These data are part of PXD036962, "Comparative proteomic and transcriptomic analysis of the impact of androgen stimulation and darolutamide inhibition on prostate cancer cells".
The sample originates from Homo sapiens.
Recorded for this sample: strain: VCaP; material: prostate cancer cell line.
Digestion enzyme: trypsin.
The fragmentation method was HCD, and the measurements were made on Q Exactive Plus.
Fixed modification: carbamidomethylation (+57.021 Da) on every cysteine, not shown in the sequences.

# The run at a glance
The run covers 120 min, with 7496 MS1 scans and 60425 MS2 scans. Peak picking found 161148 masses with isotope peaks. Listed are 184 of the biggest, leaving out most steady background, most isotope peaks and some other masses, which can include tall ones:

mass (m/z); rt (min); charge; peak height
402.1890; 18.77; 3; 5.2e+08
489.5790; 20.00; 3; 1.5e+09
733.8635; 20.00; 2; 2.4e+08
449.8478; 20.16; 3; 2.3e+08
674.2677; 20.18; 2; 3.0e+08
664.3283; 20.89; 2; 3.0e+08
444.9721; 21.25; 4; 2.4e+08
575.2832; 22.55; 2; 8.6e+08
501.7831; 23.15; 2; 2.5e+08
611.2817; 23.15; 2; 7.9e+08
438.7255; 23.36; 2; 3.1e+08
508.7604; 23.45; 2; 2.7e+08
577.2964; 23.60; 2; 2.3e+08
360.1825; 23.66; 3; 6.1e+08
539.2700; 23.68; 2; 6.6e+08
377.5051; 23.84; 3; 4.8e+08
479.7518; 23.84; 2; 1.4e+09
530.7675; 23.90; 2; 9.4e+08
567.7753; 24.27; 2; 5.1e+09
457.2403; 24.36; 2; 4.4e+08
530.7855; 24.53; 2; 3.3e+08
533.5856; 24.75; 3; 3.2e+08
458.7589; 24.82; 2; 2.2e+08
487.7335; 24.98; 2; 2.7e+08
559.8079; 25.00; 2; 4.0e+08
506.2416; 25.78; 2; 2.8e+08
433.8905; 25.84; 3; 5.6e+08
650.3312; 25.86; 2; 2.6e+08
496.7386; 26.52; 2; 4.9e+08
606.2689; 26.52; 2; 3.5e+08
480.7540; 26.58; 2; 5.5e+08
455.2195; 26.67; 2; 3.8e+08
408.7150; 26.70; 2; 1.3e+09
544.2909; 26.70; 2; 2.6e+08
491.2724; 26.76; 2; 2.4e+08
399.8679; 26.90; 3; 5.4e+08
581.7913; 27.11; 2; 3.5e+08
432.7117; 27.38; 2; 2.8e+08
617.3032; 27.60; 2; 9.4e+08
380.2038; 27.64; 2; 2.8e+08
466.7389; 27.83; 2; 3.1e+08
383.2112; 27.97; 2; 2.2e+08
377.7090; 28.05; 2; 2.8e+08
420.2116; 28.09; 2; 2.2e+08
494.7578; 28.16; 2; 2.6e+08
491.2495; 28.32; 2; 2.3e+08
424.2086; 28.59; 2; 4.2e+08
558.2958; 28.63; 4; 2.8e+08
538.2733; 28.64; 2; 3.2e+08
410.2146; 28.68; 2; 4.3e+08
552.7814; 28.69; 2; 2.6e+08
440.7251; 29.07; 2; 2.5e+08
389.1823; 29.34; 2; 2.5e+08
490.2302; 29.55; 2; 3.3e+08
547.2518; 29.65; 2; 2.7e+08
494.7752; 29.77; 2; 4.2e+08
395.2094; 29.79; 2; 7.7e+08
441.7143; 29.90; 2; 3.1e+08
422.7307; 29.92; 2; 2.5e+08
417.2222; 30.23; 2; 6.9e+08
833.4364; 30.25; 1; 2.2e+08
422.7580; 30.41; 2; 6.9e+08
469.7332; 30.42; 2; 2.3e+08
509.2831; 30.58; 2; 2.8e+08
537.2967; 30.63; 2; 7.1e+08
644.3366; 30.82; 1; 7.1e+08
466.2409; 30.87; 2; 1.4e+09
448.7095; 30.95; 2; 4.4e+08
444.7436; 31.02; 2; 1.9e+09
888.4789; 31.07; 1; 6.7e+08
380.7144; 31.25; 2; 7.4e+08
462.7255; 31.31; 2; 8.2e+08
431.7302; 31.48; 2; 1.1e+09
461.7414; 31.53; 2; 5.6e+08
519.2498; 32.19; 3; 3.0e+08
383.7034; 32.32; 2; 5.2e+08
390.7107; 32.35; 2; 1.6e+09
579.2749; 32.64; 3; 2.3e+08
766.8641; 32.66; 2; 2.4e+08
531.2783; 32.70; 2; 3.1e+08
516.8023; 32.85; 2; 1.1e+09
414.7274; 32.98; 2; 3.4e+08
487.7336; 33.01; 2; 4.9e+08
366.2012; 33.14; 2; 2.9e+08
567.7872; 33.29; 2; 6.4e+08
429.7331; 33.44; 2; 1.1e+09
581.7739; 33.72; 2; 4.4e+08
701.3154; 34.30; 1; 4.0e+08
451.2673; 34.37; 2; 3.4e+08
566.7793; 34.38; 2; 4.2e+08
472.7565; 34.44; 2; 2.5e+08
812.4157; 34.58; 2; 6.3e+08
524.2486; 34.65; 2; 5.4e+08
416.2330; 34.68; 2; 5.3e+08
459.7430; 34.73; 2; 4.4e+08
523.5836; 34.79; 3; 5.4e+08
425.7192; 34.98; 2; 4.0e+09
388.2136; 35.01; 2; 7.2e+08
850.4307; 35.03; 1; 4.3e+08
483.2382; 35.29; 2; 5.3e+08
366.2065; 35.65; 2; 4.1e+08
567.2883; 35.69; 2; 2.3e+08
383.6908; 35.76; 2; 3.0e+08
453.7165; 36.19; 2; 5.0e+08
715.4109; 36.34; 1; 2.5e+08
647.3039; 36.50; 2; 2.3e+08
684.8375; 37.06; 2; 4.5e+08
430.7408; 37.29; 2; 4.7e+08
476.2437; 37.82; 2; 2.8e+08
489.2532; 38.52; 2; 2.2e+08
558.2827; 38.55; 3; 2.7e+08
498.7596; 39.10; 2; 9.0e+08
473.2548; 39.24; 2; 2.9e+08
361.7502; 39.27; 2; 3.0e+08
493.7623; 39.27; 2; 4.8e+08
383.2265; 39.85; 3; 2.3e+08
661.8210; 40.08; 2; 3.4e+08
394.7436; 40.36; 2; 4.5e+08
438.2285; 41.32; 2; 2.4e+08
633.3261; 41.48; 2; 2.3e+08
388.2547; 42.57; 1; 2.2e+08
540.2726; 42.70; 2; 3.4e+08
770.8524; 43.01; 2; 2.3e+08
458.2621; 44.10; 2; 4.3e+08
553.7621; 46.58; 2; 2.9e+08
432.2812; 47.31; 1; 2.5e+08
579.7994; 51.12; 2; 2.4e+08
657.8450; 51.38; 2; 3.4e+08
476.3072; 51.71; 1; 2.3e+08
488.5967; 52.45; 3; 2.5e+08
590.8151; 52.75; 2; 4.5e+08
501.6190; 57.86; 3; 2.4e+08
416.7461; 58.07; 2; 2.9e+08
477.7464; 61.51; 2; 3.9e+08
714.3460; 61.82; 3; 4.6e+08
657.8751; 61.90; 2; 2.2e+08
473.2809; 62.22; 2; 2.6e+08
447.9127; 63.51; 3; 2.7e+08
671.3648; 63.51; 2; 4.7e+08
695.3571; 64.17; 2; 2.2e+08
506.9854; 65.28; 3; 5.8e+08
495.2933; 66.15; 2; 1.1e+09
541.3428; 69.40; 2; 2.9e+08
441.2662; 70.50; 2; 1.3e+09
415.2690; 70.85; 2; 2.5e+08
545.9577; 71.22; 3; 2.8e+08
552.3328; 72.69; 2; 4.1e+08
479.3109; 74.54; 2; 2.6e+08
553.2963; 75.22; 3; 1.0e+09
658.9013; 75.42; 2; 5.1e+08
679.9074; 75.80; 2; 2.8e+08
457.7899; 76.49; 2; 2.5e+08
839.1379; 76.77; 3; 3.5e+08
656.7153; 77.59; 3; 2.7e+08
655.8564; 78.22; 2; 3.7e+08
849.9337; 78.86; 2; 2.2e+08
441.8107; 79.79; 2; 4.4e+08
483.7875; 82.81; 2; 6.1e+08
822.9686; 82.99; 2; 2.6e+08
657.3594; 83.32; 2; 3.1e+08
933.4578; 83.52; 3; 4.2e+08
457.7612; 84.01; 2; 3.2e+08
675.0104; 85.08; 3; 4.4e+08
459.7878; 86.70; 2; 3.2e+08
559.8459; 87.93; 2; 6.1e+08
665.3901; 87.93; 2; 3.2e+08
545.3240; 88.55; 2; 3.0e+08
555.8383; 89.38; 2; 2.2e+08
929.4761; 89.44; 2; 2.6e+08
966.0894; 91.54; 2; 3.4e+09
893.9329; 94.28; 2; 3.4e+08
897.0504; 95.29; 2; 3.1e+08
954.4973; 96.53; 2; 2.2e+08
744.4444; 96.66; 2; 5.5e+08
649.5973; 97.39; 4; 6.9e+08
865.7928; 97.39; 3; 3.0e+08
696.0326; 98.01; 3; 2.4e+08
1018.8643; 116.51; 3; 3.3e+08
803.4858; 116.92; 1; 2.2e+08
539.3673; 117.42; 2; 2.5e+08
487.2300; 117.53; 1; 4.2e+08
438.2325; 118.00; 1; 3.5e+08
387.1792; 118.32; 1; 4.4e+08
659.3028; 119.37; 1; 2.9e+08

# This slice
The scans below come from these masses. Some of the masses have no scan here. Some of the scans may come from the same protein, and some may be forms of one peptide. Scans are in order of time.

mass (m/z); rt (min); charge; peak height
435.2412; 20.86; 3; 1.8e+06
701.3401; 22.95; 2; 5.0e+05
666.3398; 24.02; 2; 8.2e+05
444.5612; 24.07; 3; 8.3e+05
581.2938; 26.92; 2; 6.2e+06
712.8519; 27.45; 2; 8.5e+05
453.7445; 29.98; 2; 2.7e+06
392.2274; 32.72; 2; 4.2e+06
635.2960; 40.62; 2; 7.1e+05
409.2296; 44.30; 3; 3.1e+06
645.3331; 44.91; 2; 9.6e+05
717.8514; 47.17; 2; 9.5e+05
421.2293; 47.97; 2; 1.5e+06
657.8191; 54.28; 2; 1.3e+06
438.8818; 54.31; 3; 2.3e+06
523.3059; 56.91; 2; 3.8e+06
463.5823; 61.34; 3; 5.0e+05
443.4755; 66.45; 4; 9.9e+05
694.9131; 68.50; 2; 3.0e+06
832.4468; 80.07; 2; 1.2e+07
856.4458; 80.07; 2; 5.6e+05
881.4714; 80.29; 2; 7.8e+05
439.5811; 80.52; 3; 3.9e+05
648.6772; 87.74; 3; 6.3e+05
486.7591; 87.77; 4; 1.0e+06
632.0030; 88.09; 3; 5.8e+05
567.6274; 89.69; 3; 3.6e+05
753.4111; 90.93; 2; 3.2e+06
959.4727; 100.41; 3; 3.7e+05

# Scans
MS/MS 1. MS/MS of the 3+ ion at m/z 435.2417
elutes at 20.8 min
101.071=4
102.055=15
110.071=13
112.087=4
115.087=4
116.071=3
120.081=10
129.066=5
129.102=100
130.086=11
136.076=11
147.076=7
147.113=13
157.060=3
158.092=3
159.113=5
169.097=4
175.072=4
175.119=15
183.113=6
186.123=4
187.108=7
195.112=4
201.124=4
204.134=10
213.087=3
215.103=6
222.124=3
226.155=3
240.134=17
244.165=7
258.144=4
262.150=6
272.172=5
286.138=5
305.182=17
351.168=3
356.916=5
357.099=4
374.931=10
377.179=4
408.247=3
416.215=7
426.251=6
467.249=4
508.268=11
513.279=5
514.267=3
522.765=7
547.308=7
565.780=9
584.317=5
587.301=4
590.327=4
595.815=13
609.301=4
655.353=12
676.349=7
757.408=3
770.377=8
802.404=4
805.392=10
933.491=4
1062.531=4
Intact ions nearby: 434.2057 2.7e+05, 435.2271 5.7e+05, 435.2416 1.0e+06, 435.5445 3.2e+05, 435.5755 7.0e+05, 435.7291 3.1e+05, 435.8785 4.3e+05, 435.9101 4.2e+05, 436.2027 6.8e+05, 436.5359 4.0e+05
Match: LKEKEELETGK
ID confidence: 99%
Explained peaks: 102.055 [E immonium] | 129.102 [y1-H2O+] | 130.086 [y1-NH3+] | 147.113 [y1+] | 186.123 [y2-H2O+] | 187.108 [y2-NH3+] | 204.134 [y2+] | 305.182 [y3+] | 416.215 [y4-H2O+] | 467.249 [y8++] | 522.765 [y9-H2O++] | 547.308 [y5+] | 587.301 [y10-NH3++] | 595.815 [y10++] | 676.349 [y6+] | 757.408 [b6+] | 805.392 [y7+] | 933.491 [y8+] | 1062.531 [y9+]

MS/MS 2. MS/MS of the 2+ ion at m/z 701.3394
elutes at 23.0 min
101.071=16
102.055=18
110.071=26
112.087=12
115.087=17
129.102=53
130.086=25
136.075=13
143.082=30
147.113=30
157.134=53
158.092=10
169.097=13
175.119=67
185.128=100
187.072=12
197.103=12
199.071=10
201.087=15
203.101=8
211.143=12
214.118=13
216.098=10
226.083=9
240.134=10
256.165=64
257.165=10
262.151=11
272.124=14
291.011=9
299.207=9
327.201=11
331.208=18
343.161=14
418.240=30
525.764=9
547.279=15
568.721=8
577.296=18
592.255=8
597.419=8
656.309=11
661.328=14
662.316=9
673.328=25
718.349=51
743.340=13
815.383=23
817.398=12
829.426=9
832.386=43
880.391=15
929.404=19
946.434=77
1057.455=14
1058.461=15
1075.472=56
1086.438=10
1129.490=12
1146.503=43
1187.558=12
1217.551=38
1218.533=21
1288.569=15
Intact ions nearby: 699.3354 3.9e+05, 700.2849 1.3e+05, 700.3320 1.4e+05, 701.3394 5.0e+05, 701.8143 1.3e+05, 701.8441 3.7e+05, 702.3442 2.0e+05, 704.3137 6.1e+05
Match: IAAAENNGNESGVR
ID confidence: 99%
Explained peaks: 102.055 [E immonium] | 112.087 [R-NH3 immonium] | 115.087 [internal AA-CO] | 143.082 [internal AA] | 157.134 [a2+] | 158.092 [y1-NH3+] | 175.119 [y1+] | 185.128 [b2+] | 201.087 [internal AE] | 214.118 [internal AAA] | 256.165 [b3+] | 257.165 [y2-NH3+] | 272.124 [internal AAE] | 299.207 [a4+] | 327.201 [b4+] | 331.208 [y3+] | 343.161 [internal AAAE] | 418.240 [y4+] | 547.279 [y5+] | 661.328 [y6+] | 718.349 [y7+] | 832.386 [y8+] | 929.404 [y9-NH3+] | 946.434 [y9+] | 1057.455 [y10-H2O+] | 1058.461 [y10-NH3+] | 1075.472 [y10+] | 1129.490 [y11-NH3+] | 1146.503 [y11+] | 1217.551 [y12+] | 1288.569 [y13+]

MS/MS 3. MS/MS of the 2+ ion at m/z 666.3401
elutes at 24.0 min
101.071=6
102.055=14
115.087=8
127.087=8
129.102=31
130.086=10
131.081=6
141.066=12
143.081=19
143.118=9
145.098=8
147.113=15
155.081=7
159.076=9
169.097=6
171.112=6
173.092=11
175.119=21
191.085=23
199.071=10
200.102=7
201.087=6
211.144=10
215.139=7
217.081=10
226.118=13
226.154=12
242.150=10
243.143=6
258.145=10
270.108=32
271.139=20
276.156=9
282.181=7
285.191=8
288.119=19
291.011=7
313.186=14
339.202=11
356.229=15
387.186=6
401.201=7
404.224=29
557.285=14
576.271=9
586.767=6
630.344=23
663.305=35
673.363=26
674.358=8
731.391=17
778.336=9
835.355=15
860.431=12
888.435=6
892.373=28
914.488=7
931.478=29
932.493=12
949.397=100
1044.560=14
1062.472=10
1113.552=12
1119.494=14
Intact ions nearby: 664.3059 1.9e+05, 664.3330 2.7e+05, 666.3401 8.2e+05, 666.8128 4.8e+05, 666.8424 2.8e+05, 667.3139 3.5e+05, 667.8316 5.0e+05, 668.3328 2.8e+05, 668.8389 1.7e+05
Match: ASELAETPKEEK
ID confidence: 99%
Explained peaks: 102.055 [E immonium] | 129.102 [y1-H2O+] | 130.086 [y1-NH3+] | 131.081 [a2+] | 141.066 [b2-H2O+] | 147.113 [y1+] | 159.076 [b2+] | 258.145 [y2-H2O+] | 270.108 [b3-H2O+] | 276.156 [y2+] | 288.119 [b3+] | 387.186 [y3-H2O+] | 401.201 [b4+] | 630.344 [y5+] | 731.391 [y6+] | 860.431 [y7+] | 931.478 [y8+] | 1044.560 [y9+]

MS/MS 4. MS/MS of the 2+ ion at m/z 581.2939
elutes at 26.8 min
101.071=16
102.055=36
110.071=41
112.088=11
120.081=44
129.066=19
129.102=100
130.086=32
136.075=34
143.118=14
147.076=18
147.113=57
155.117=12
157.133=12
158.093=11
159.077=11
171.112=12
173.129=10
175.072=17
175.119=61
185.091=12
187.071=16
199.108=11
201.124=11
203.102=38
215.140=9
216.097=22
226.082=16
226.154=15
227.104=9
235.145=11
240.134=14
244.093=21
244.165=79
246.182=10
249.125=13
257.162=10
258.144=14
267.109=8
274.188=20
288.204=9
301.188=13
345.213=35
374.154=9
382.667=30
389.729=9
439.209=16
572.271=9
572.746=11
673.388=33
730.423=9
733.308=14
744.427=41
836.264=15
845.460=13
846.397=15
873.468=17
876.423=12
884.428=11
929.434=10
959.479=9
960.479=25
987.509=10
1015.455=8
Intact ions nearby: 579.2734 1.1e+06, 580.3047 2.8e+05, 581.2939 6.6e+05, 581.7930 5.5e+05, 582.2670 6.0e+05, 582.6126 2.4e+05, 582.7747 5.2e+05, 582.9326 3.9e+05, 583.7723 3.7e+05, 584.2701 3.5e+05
Match: SSNEATNITPK
ID confidence: 99%
Explained peaks: 102.055 [E immonium] | 129.102 [y1-H2O+] | 130.086 [y1-NH3+] | 147.076 [a2+] | 147.113 [y1+] | 175.072 [b2+] | 226.154 [y2-H2O+] | 244.165 [y2+] | 345.213 [y3+] | 673.388 [y6+] | 744.427 [y7+] | 873.468 [y8+] | 987.509 [y9+]

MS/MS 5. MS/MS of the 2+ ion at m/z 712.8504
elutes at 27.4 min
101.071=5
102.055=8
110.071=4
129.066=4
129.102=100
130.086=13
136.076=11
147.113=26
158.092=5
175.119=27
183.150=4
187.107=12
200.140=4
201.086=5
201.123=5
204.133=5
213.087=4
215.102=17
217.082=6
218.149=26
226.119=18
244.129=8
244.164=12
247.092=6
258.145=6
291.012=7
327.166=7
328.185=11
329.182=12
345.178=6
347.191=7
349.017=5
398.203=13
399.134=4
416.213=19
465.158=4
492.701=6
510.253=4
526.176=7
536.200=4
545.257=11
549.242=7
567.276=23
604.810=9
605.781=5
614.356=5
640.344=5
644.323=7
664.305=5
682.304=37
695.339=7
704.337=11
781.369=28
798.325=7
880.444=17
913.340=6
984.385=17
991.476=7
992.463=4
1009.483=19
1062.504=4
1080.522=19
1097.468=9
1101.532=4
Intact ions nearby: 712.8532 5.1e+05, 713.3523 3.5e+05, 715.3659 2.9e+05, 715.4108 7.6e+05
Match: TDKAEVVN[+0.9840]GYEAK
ID confidence: 99%
Explained peaks: 102.055 [E immonium] | 129.102 [y1-H2O+] | 130.086 [y1-NH3+] | 136.076 [Y immonium] | 147.113 [y1+] | 187.107 [internal VN[+0.9840]-CO] | 200.140 [y2-H2O+] | 201.086 [internal AE] | 201.123 [y2-NH3+] | 215.102 [internal VN[+0.9840]] | 217.082 [b2+] | 218.149 [y2+] | 244.129 [internal DK] | 327.166 [b3-H2O+] | 328.185 [internal EVV] | 329.182 [y3-H2O+] | 345.178 [b3+] | 347.191 [y3+] | 398.203 [b4-H2O+] | 416.213 [b4+] | 465.158 [internal N[+0.9840]GYE] | 510.253 [y4+] | 545.257 [b5+] | 567.276 [y5+] | 604.810 [y11++] | 644.323 [b6+] | 682.304 [y6+] | 704.337 [precursor-NH3++] | 781.369 [y7+] | 880.444 [y8+] | 991.476 [y9-H2O+] | 992.463 [y9-NH3+] | 1009.483 [y9+] | 1062.504 [y10-H2O+] | 1080.522 [y10+]

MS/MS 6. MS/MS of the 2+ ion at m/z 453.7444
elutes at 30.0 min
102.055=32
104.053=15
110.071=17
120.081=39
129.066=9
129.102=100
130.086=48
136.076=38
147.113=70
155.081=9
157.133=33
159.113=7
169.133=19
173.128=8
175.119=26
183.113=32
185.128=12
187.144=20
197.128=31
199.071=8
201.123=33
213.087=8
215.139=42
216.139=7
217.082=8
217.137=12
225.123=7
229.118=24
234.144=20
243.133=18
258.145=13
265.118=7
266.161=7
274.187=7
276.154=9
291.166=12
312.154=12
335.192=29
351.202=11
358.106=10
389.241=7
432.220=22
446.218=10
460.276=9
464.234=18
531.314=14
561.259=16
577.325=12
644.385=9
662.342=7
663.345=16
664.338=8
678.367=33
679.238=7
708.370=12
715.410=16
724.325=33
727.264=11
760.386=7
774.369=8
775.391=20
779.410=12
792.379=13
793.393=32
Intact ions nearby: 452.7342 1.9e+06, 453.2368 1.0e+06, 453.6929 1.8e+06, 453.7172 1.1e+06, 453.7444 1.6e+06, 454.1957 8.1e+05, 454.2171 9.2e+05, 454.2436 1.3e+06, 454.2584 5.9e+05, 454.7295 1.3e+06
Match: LDTLETSK
ID confidence: 99%
Explained peaks: 102.055 [E immonium] | 129.102 [y1-H2O+] | 130.086 [y1-NH3+] | 147.113 [y1+] | 201.123 [a2+] | 229.118 [b2+] | 234.144 [y2+] | 312.154 [b3-H2O+] | 335.192 [y3+] | 464.234 [y4+] | 678.367 [y6+] | 793.393 [y7+]

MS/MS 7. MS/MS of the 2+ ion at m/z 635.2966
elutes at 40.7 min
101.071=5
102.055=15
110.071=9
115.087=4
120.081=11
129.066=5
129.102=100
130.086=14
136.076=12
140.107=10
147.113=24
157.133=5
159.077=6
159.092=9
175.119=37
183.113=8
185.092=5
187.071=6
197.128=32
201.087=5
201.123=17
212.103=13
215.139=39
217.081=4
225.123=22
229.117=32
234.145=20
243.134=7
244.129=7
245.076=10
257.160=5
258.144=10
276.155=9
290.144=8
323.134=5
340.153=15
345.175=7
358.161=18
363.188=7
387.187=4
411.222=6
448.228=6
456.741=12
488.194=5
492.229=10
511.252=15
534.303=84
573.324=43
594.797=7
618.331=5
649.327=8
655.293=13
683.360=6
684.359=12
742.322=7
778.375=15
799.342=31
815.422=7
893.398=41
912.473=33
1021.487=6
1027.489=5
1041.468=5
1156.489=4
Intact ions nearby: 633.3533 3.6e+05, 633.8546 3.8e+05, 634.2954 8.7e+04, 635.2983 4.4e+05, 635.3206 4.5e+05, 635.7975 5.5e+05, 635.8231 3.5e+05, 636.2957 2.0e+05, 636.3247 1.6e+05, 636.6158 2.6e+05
Match: LDEIGSYSEEK
ID confidence: 99%
Explained peaks: 102.055 [E immonium] | 129.102 [y1-H2O+] | 130.086 [y1-NH3+] | 136.076 [Y immonium] | 147.113 [y1+] | 201.123 [a2+] | 229.117 [b2+] | 258.144 [y2-H2O+] | 276.155 [y2+] | 340.153 [b3-H2O+] | 358.161 [b3+] | 387.187 [y3-H2O+] | 492.229 [y4+] | 655.293 [y5+] | 742.322 [y6+] | 799.342 [y7+] | 1041.468 [y9+] | 1156.489 [y10+]

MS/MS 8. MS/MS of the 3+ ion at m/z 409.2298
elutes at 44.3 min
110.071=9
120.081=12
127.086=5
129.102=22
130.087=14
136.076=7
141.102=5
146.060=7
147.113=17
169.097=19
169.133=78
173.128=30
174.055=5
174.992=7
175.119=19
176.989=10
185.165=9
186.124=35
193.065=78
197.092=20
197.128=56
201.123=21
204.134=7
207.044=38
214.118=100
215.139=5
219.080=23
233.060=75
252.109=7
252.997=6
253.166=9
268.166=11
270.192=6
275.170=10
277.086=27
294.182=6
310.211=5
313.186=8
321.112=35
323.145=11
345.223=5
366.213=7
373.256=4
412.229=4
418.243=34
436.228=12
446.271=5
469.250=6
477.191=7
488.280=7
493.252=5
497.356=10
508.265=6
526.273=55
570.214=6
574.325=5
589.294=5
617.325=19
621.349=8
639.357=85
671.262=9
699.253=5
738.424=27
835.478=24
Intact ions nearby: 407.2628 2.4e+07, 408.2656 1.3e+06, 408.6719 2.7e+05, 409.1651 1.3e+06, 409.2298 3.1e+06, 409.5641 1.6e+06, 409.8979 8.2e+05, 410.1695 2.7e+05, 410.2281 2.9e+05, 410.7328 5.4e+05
Match: no reliable match

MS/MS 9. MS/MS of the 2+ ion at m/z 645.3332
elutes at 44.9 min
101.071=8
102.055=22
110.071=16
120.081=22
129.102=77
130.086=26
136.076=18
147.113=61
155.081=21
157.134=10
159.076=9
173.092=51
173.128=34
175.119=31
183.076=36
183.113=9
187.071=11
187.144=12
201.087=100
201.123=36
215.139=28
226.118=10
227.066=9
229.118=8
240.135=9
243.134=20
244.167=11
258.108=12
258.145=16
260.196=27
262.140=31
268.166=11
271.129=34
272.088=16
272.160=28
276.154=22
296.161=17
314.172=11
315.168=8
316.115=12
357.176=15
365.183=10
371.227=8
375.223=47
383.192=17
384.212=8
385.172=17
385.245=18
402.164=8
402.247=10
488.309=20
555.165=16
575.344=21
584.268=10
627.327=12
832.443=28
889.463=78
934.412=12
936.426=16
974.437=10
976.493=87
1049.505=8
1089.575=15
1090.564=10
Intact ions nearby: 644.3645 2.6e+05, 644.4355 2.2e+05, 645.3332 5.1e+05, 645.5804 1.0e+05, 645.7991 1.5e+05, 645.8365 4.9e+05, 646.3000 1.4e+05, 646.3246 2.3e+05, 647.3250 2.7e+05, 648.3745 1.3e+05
Match: EALSGGEASLVEK
ID confidence: 99%
Explained peaks: 102.055 [a1+] | 129.102 [y1-H2O+] | 130.086 [y1-NH3+] | 147.113 [y1+] | 159.076 [internal AS] | 173.092 [a2+] | 173.128 [internal LS-CO] | 183.076 [b2-H2O+] | 183.113 [internal LS-H2O] | 187.071 [internal GE] | 201.087 [b2+] | 201.123 [internal LS] | 229.118 [internal VE] | 258.108 [internal GEA] | 258.145 [y2-H2O+] | 272.160 [internal ALS] | 276.154 [y2+] | 296.161 [b3-H2O+] | 314.172 [b3+] | 315.168 [internal LSGG] | 371.227 [internal ASLV] | 375.223 [y3+] | 383.192 [b4-H2O+] | 488.309 [y4+] | 575.344 [y5+] | 832.443 [y8+] | 889.463 [y9+] | 976.493 [y10+] | 1089.575 [y11+]

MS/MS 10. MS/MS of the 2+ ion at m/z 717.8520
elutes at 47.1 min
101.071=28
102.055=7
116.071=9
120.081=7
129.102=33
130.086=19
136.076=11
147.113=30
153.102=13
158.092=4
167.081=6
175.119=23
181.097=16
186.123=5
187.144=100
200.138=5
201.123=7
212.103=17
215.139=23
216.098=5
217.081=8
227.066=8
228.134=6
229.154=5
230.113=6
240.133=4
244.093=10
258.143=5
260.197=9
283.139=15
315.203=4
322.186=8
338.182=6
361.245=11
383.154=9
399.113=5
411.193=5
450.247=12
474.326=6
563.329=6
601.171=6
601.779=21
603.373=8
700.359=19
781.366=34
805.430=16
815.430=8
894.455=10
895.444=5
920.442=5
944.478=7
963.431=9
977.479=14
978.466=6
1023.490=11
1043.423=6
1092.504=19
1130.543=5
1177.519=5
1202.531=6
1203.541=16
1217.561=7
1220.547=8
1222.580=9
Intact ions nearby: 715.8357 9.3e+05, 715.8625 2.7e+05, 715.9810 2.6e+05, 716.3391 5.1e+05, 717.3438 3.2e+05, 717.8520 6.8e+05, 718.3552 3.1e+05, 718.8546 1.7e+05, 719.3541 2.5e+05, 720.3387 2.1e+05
Match: TIQDGDSDELTIK
ID confidence: 99%
Explained peaks: 101.071 [Q immonium] | 102.055 [E immonium] | 129.102 [y1-H2O+] | 130.086 [y1-NH3+] | 147.113 [y1+] | 187.144 [a2+] | 215.139 [b2+] | 216.098 [internal QD-CO] | 244.093 [internal QD] | 260.197 [y2+] | 315.203 [a3+] | 361.245 [y3+] | 474.326 [y4+] | 601.779 [y11-H2O++] | 603.373 [y5+] | 805.430 [y7+] | 977.479 [y9+] | 1092.504 [y10+] | 1203.541 [y11-NH3+]

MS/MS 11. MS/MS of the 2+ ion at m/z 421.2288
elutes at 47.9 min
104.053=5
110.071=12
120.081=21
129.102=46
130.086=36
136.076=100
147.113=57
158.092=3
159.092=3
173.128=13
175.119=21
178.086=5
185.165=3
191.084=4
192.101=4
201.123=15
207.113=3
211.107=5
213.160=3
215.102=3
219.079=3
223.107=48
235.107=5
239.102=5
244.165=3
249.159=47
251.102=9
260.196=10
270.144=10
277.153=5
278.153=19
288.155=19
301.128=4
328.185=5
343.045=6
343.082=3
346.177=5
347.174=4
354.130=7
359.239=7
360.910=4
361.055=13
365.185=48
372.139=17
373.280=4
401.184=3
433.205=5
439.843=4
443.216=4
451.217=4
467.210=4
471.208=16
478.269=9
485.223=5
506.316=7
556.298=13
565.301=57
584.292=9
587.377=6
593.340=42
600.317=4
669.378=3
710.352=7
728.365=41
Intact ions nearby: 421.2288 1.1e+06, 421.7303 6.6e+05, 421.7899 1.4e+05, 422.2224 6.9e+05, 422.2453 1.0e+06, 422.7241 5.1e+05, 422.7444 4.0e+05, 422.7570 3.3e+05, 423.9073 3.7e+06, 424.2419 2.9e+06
Match: IYSISMK
ID confidence: 99%
Explained peaks: 104.053 [M immonium] | 129.102 [y1-H2O+] | 130.086 [y1-NH3+] | 136.076 [Y immonium] | 147.113 [y1+] | 173.128 [internal SI-CO] | 191.084 [internal SM-CO] | 201.123 [internal SI] | 219.079 [internal SM] | 223.107 [internal YS-CO] | 249.159 [a2+] | 251.102 [internal YS] | 270.144 [internal SIS-H2O] | 277.153 [b2+] | 278.153 [y2+] | 288.155 [internal SIS] | 346.177 [b3-H2O+] | 347.174 [y3-H2O+] | 365.185 [y3+] | 451.217 [internal YSIS] | 478.269 [y4+] | 565.301 [y5+] | 710.352 [y6-H2O+] | 728.365 [y6+]

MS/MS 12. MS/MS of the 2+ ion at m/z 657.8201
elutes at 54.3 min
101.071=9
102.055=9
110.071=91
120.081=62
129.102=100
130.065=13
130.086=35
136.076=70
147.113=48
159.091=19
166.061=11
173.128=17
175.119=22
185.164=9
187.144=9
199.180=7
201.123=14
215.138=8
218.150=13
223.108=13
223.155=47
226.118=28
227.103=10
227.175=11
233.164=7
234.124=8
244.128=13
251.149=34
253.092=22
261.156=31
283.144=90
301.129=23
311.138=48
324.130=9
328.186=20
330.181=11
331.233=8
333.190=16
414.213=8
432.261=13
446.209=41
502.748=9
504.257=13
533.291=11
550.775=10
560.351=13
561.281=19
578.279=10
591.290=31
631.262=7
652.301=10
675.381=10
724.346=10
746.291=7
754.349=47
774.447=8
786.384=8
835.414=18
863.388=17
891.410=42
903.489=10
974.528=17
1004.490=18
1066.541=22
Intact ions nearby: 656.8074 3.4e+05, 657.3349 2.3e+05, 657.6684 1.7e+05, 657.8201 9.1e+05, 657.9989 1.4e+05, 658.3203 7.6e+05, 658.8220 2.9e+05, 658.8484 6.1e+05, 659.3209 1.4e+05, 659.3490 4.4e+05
Match: YFIHYSGWNK
ID confidence: 99%
Explained peaks: 110.071 [H immonium] | 120.081 [F immonium] | 129.102 [y1-H2O+] | 130.086 [y1-NH3+] | 136.076 [Y immonium] | 147.113 [y1+] | 159.091 [W immonium] | 223.155 [internal IH-CO] | 244.128 [y2-NH3+] | 251.149 [internal IH] | 261.156 [y2+] | 283.144 [a2+] | 301.129 [internal HY] | 311.138 [b2+] | 414.213 [internal IHY] | 446.209 [y7++] | 502.748 [y8++] | 504.257 [y4+] | 561.281 [b4+] | 591.290 [y5+] | 724.346 [b5+] | 754.349 [y6+] | 891.410 [y7+] | 1004.490 [y8+]

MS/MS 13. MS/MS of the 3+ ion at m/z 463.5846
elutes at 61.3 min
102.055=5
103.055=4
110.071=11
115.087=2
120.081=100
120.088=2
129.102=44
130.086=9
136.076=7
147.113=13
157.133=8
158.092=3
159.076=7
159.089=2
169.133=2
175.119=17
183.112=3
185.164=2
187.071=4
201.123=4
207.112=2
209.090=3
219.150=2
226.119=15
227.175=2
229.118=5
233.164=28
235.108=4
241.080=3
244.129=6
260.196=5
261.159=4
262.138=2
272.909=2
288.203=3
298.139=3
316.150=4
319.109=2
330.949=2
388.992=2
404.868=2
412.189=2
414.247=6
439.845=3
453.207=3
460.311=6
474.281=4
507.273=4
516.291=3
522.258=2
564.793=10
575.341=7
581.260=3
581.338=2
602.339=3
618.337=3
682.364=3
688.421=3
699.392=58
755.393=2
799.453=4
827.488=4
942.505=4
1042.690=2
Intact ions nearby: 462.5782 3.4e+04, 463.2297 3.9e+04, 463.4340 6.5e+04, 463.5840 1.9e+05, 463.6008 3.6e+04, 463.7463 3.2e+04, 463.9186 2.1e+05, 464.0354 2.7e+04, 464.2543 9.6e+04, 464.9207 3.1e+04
Match: FLDADKPQWLR
ID confidence: 99%
Explained peaks: 120.081 [F immonium] | 158.092 [y1-NH3+] | 159.076 [internal DA-CO] | 159.089 [W immonium] | 175.119 [y1+] | 187.071 [internal DA] | 201.123 [internal LD-CO] | 226.119 [internal PQ] | 229.118 [internal LD] | 233.164 [a2+] | 244.129 [internal DK] | 261.159 [b2+] | 288.203 [y2+] | 414.247 [y6++] | 474.281 [y3+] | 564.793 [y9++] | 602.339 [y4+] | 682.364 [y5-NH3+] | 699.392 [y5+] | 827.488 [y6+] | 942.505 [y7+]

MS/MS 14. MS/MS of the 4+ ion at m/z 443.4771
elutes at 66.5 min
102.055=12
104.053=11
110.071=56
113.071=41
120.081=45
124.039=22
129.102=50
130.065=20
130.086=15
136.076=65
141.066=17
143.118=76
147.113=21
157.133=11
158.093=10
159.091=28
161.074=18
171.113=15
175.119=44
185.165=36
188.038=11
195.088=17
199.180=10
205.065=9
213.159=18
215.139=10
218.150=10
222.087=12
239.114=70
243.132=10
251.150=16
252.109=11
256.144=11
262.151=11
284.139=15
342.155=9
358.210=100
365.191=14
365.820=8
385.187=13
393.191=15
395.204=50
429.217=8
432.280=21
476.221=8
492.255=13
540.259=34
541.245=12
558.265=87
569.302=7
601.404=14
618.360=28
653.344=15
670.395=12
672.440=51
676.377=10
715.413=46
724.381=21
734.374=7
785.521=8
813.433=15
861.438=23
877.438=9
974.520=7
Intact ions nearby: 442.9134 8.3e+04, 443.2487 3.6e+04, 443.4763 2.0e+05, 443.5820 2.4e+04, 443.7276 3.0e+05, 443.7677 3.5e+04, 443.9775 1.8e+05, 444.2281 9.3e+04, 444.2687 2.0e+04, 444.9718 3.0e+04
Match: VGM[+15.9949]EINHLHALFMSR
ID confidence: 99%
Explained peaks: 102.055 [E immonium] | 104.053 [M immonium] | 110.071 [H immonium] | 120.081 [F immonium] | 129.102 [a2+] | 158.093 [y1-NH3+] | 175.119 [y1+] | 262.151 [y2+] | 365.191 [internal INH] | 393.191 [y3+] | 540.259 [y4+] | 653.344 [y5+] | 724.381 [y6+] | 734.374 [y12++] | 861.438 [y7+] | 974.520 [y8+]

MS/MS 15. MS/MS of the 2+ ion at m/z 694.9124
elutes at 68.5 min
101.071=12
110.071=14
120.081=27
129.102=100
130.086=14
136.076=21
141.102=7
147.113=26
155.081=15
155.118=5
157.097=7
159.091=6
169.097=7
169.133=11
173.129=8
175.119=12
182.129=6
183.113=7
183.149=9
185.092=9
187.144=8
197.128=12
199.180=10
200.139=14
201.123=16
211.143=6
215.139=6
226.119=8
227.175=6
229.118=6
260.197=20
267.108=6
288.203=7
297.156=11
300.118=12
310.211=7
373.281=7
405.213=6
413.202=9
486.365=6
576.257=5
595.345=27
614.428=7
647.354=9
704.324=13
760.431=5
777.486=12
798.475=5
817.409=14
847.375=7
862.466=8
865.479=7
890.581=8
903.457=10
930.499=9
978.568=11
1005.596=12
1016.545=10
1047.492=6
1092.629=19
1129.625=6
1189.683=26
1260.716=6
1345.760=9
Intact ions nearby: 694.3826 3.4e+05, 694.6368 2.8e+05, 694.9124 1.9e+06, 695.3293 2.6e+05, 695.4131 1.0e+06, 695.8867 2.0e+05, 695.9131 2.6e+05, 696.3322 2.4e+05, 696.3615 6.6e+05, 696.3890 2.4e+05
Match: KAPSDLYQIILK
ID confidence: 99%
Explained peaks: 101.071 [Q immonium] | 129.102 [y1-H2O+] | 130.086 [y1-NH3+] | 136.076 [Y immonium] | 147.113 [y1+] | 182.129 [b2-H2O+] | 183.113 [b2-NH3+] | 200.139 [b2+] | 260.197 [y2+] | 300.118 [internal PSD] | 373.281 [y3+] | 405.213 [internal LYQ] | 413.202 [internal PSDL] | 486.365 [y4+] | 595.345 [y10++] | 614.428 [y5+] | 704.324 [internal PSDLYQ] | 777.486 [y6+] | 903.457 [b8+] | 1005.596 [y8+] | 1016.545 [b9+] | 1092.629 [y9+] | 1129.625 [b10+] | 1189.683 [y10+] | 1260.716 [y11+]

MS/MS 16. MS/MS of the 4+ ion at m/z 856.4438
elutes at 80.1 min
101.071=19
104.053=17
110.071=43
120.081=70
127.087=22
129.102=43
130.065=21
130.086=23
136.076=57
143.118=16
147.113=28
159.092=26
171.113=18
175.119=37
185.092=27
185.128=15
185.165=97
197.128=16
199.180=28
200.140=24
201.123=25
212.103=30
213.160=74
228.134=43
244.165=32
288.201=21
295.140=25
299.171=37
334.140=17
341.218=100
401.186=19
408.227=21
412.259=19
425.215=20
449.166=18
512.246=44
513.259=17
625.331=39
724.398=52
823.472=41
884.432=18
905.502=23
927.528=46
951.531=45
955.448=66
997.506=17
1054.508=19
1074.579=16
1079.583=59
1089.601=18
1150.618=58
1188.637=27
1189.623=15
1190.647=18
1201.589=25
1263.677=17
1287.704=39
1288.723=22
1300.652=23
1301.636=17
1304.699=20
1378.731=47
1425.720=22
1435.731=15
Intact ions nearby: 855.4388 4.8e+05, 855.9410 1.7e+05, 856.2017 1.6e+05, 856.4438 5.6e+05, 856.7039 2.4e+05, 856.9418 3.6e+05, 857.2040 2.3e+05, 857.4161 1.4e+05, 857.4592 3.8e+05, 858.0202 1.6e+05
Match: IVTTTGAVPGRPTMMISTTAMNTALLQWHPPK at M+1
ID confidence: 60%
Other contenders: IVTTTGAVPGRPTMMISTTAMN[+0.9840]TALLQWHPPK - 30%
Explained peaks for the leading candidate: 101.071 [Q immonium] | 104.053 [M immonium] | 110.071 [H immonium] | 129.102 [y1-H2O+] | 130.086 [y1-NH3+] | 147.113 [y1+] | 159.092 [W immonium] | 171.113 [y3++] | 185.165 [a2+] | 213.160 [b2+] | 228.134 [internal GAV] | 244.165 [y2+] | 341.218 [y3+] | 905.502 [y7+] | 1089.601 [y9+] | 1190.647 [y10+] | 1287.704 [y11-NH3+] | 1304.699 [y11+] | 1435.731 [y12+]

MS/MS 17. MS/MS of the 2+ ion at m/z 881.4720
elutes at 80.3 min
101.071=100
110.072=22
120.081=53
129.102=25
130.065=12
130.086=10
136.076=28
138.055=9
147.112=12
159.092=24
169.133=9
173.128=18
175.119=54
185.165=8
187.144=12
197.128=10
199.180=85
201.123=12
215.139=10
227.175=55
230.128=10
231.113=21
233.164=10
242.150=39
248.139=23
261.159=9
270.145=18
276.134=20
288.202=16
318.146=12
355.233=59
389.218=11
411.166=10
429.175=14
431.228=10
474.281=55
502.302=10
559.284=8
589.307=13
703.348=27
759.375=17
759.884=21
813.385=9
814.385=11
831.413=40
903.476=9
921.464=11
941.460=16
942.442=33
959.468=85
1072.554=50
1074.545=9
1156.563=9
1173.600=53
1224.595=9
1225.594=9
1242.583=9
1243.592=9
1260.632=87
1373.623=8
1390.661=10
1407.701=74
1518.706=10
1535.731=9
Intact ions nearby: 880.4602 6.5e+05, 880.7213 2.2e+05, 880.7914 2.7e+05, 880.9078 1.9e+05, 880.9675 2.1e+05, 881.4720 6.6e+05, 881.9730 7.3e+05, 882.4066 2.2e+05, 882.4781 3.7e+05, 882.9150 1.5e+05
Match: LLQFSTIQQNDWLR
ID confidence: 99%
Explained peaks: 101.071 [Q immonium] | 120.081 [F immonium] | 159.092 [W immonium] | 175.119 [y1+] | 187.144 [internal TI-CO] | 197.128 [internal TI-H2O] | 199.180 [a2+] | 215.139 [internal TI] | 227.175 [b2+] | 242.150 [internal LQ] | 248.139 [internal QF-CO] | 276.134 [internal QF] | 288.202 [y2+] | 355.233 [b3+] | 389.218 [internal LQF] | 474.281 [y3+] | 502.302 [b4+] | 589.307 [y4+] | 703.348 [y5+] | 759.375 [y12-H2O++] | 814.385 [y6-NH3+] | 831.413 [y6+] | 941.460 [y7-H2O+] | 942.442 [y7-NH3+] | 959.468 [y7+] | 1072.554 [y8+] | 1156.563 [y9-NH3+] | 1173.600 [y9+] | 1260.632 [y10+] | 1407.701 [y11+]

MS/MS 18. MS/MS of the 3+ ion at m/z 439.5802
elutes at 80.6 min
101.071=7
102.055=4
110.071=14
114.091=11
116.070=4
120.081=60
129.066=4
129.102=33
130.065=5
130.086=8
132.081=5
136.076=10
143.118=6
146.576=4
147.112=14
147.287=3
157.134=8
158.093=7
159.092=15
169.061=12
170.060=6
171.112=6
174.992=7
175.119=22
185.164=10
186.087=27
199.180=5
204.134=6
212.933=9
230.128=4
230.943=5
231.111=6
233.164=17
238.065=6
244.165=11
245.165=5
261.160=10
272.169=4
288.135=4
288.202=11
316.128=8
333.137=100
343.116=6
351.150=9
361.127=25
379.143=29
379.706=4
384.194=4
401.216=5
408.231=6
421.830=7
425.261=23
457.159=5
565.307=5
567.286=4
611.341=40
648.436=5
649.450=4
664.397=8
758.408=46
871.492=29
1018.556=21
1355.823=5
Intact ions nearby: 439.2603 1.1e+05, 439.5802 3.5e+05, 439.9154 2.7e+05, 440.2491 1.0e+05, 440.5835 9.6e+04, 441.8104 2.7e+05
Match: IGQFLFWHLR
ID confidence: 99%
Explained peaks: 101.071 [Q immonium] | 110.071 [H immonium] | 120.081 [F immonium] | 143.118 [a2+] | 158.093 [y1-NH3+] | 159.092 [W immonium] | 171.112 [b2+] | 175.119 [y1+] | 288.202 [y2+] | 379.706 [y5++] | 408.231 [y3-NH3+] | 425.261 [y3+] | 611.341 [y4+] | 758.408 [y5+] | 871.492 [y6+] | 1018.556 [y7+]

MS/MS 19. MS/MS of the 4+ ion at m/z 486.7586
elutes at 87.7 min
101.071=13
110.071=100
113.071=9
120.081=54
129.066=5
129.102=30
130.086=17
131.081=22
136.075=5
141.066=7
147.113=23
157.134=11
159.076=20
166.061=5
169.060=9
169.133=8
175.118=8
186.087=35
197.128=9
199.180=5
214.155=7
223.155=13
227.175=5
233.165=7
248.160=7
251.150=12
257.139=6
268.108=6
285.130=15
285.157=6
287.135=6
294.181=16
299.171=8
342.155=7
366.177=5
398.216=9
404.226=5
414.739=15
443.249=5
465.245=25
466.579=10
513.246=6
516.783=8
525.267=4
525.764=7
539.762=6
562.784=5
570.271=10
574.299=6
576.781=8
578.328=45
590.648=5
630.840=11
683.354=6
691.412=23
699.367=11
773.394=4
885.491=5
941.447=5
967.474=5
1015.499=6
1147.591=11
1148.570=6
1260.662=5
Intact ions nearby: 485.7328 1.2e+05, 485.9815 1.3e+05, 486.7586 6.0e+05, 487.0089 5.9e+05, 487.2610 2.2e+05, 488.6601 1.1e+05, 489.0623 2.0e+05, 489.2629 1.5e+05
Match: TGQLFHIDFGHILGNFK
ID confidence: 99%
Explained peaks: 101.071 [Q immonium] | 110.071 [H immonium] | 120.081 [F immonium] | 129.102 [y1-H2O+] | 130.086 [y1-NH3+] | 131.081 [a2+] | 141.066 [b2-H2O+] | 147.113 [y1+] | 159.076 [b2+] | 186.087 [internal GQ] | 199.180 [internal IL-CO] | 223.155 [internal HI-CO] | 227.175 [internal IL] | 251.150 [internal HI] | 285.157 [internal LGN] | 287.135 [b3+] | 294.181 [y2+] | 299.171 [internal GQL] | 342.155 [internal FGH] | 366.177 [internal HID] | 398.216 [internal LFH] | 414.739 [y7++] | 443.249 [y8++] | 465.245 [y4+] | 466.579 [y12+++] | 513.246 [internal FHID] | 516.783 [y9++] | 574.299 [y10++] | 578.328 [y5+] | 630.840 [y11++] | 691.412 [y6+] | 699.367 [y12++] | 885.491 [y8+] | 1147.591 [y10+] | 1260.662 [y11+]

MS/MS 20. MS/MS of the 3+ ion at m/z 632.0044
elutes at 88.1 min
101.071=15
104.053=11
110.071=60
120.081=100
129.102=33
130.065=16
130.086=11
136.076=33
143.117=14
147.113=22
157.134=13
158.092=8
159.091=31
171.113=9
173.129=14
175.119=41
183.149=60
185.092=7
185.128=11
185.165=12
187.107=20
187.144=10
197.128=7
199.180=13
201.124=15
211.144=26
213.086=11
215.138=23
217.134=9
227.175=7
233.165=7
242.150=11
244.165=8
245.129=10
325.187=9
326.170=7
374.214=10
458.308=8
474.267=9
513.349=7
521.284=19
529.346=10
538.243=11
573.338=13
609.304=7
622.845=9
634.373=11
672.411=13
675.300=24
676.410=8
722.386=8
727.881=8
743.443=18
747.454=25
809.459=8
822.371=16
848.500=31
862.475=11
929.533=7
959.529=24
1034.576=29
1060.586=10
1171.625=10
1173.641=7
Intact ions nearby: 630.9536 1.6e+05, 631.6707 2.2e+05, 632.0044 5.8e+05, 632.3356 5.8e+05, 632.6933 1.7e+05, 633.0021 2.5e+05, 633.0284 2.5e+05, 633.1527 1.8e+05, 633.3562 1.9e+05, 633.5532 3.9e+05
Match: [+27.9949]-QIMHHFIPDLLFAQR
ID confidence: 75%
Other contenders: PLNNPWHWTAFAGILR at M+1 - 5%
Explained peaks for the leading candidate: 101.071 [Q immonium] | 104.053 [M immonium] | 110.071 [H immonium] | 120.081 [F immonium] | 158.092 [y1-NH3+] | 175.119 [y1+] | 242.150 [a2+] | 326.170 [internal IPD] | 374.214 [y3+] | 521.284 [y4+] | 538.243 [b4+] | 634.373 [y5+] | 675.300 [b5+] | 747.454 [y6+] | 822.371 [b6+] | 862.475 [y7+] | 959.529 [y8+]

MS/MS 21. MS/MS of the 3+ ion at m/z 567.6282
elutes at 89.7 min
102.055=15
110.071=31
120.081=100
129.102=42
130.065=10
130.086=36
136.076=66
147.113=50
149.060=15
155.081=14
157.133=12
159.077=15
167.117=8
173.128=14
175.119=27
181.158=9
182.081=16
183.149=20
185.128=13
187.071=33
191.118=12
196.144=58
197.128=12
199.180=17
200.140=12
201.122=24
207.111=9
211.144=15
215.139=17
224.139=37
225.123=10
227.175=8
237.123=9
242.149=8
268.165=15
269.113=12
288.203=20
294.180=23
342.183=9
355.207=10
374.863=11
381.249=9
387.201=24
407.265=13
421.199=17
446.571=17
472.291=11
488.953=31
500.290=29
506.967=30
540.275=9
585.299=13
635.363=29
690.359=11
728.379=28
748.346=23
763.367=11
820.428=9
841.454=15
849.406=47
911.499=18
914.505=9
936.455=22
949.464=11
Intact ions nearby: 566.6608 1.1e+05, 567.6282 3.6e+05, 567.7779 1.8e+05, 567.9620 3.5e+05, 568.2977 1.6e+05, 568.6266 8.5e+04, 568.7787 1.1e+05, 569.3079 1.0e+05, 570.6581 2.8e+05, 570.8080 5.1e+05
Match: none found

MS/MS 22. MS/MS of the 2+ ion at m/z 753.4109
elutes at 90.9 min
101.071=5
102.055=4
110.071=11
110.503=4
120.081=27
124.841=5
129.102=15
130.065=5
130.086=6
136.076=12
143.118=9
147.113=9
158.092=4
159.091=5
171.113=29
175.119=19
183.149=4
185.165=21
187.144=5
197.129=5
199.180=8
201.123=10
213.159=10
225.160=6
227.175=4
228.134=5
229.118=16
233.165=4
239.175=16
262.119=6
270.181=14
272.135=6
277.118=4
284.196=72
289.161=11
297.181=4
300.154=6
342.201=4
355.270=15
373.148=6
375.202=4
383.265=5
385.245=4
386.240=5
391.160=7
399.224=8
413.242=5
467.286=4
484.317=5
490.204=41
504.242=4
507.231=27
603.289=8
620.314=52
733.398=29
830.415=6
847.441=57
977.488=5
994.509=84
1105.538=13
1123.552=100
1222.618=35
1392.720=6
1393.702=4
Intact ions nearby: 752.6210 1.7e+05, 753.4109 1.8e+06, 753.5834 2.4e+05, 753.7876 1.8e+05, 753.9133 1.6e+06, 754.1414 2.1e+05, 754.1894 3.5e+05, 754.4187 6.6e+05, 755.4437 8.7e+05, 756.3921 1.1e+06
Match: LGLVEFNILW[+31.9898]NR
ID confidence: 90%
Explained peaks: 102.055 [E immonium] | 120.081 [F immonium] | 143.118 [a2+] | 158.092 [y1-NH3+] | 159.091 [W immonium] | 171.113 [b2+] | 175.119 [y1+] | 185.165 [internal LV-CO] | 199.180 [internal IL-CO] | 201.123 [internal VE-CO] | 213.159 [internal LV] | 227.175 [internal IL] | 228.134 [internal NI] | 229.118 [internal VE] | 262.119 [internal FN] | 270.181 [internal GLV] | 272.135 [y2-NH3+] | 277.118 [internal EF] | 284.196 [b3+] | 289.161 [y2+] | 342.201 [internal LVE] | 355.270 [a4+] | 373.148 [internal EFN-H2O] | 375.202 [internal FNI] | 383.265 [b4+] | 391.160 [internal EFN] | 399.224 [internal GLVE] | 490.204 [y3-NH3+] | 504.242 [internal EFNI] | 507.231 [y3+] | 603.289 [y4-NH3+] | 620.314 [y4+] | 733.398 [y5+] | 830.415 [y6-NH3+] | 847.441 [y6+] | 977.488 [y7-NH3+] | 994.509 [y7+] | 1105.538 [y8-H2O+] | 1123.552 [y8+] | 1222.618 [y9+] | 1392.720 [y11+]

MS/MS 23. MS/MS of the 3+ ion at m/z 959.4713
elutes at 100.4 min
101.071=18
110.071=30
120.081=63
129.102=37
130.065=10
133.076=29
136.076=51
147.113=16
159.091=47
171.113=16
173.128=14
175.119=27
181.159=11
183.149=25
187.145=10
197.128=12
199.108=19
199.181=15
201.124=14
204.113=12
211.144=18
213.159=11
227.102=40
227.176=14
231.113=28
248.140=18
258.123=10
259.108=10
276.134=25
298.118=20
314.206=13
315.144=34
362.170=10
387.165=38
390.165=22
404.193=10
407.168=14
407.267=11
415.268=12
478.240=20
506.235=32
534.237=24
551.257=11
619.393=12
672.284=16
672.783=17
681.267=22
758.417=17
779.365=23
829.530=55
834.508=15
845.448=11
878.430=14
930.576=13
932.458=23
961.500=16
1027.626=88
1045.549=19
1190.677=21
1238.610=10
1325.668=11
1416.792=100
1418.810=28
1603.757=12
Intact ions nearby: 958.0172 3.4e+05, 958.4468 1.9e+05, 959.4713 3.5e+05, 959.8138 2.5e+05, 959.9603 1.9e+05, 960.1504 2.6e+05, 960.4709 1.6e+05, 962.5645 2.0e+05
Match: QFQFM[+15.9949]AWPDHGVPEYPTPILAFLR
ID confidence: 90%
Explained peaks: 101.071 [a1+] | 110.071 [H immonium] | 120.081 [F immonium] | 136.076 [Y immonium] | 159.091 [W immonium] | 171.113 [internal PT-CO] | 175.119 [y1+] | 183.149 [internal PI-CO] | 197.128 [internal VP] | 199.108 [internal PT] | 199.181 [internal IL-CO] | 211.144 [internal PI] | 227.102 [internal PE] | 227.176 [internal IL] | 248.140 [a2+] | 258.123 [b2-H2O+] | 259.108 [b2-NH3+] | 276.134 [b2+] | 362.170 [internal YPT] | 387.165 [b3-NH3+] | 390.165 [internal PEY] | 404.193 [b3+] | 407.168 [internal PDHG] | 415.268 [y7++] | 506.235 [internal PDHGV] | 534.237 [b4-NH3+] | 551.257 [b4+] | 619.393 [y5+] | 672.284 [b11-H2O++] | 672.783 [b11-NH3++] | 681.267 [b5-NH3+] | 829.530 [y7+] | 930.576 [y8+] | 961.500 [y17++] | 1027.626 [y9+] | 1045.549 [y18-H2O++] | 1190.677 [y10+] | 1416.792 [y12+]

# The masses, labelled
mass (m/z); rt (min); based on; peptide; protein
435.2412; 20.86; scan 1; LKEKEELETGK; EIF5B
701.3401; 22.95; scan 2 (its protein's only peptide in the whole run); IAAAENNGNESGVR; IFIH1 (rests on one peptide)
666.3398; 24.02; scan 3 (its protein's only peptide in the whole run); ASELAETPKEEK; TUT1 (rests on one peptide)
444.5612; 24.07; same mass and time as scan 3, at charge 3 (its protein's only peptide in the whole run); ASELAETPKEEK; TUT1 (rests on one peptide)
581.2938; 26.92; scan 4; SSNEATNITPK; FOLH1
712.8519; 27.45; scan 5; TDKAEVVN[+0.9840]GYEAK; ANKRD13A
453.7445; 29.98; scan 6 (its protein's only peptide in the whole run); LDTLETSK; TRIM13 (rests on one peptide)
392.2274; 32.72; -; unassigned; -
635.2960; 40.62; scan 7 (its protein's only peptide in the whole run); LDEIGSYSEEK; HMGXB3 (rests on one peptide)
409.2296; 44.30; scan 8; unassigned; -
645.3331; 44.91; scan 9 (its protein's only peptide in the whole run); EALSGGEASLVEK; MAP7D2 (rests on one peptide)
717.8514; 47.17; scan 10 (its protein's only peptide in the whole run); TIQDGDSDELTIK; KDM3A (rests on one peptide)
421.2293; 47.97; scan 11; IYSISMK; FOLH1
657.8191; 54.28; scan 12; YFIHYSGWNK; MORF4L1
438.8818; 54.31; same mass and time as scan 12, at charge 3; YFIHYSGWNK; MORF4L1
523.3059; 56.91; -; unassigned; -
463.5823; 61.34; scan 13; FLDADKPQWLR; MON2
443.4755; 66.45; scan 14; VGM[+15.9949]EINHLHALFMSR; SEC23IP
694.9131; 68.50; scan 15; KAPSDLYQIILK; CAPN1
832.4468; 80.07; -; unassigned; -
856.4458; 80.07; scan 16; IVTTTGAVPGRPTMMISTTAMNTALLQWHPPK at M+1 (uncertain); PTPRF
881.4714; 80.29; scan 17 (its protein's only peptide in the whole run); LLQFSTIQQNDWLR; TMEM267 (rests on one peptide)
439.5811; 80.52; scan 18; IGQFLFWHLR; PIK3CB
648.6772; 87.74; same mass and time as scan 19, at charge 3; TGQLFHIDFGHILGNFK; PIK3CB
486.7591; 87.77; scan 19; TGQLFHIDFGHILGNFK; PIK3CB
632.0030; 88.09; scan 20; [+27.9949]-QIMHHFIPDLLFAQR (uncertain); SIN3A, if the peptide is right
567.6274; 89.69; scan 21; unassigned; -
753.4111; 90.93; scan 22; LGLVEFNILW[+31.9898]NR; CAPN1
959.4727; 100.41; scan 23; QFQFM[+15.9949]AWPDHGVPEYPTPILAFLR; PTPRF

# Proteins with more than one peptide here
- Scans 4 and 11: 2 peptides of Glutamate carboxypeptidase 2 (FOLH1, Q04609). These scans cover residues 45-55 and 611-617 of its 750 residues.
- Scans 15 and 22: 2 peptides of Calpain-1 catalytic subunit (CAPN1, P07384). These scans cover residues 229-240 and 605-616 of its 714 residues.
- Scans 16 and 23: 2 peptides of Receptor-type tyrosine-protein phosphatase F (PTPRF, P10586). These scans cover residues 813-844 and 1508-1531 of its 1907 residues.
- Scans 18 and 19: 2 peptides of Phosphatidylinositol 4,5-bisphosphate 3-kinase catalytic subunit beta isoform (PIK3CB, P42338). These scans cover residues 670-679 and 930-946 of its 1070 residues.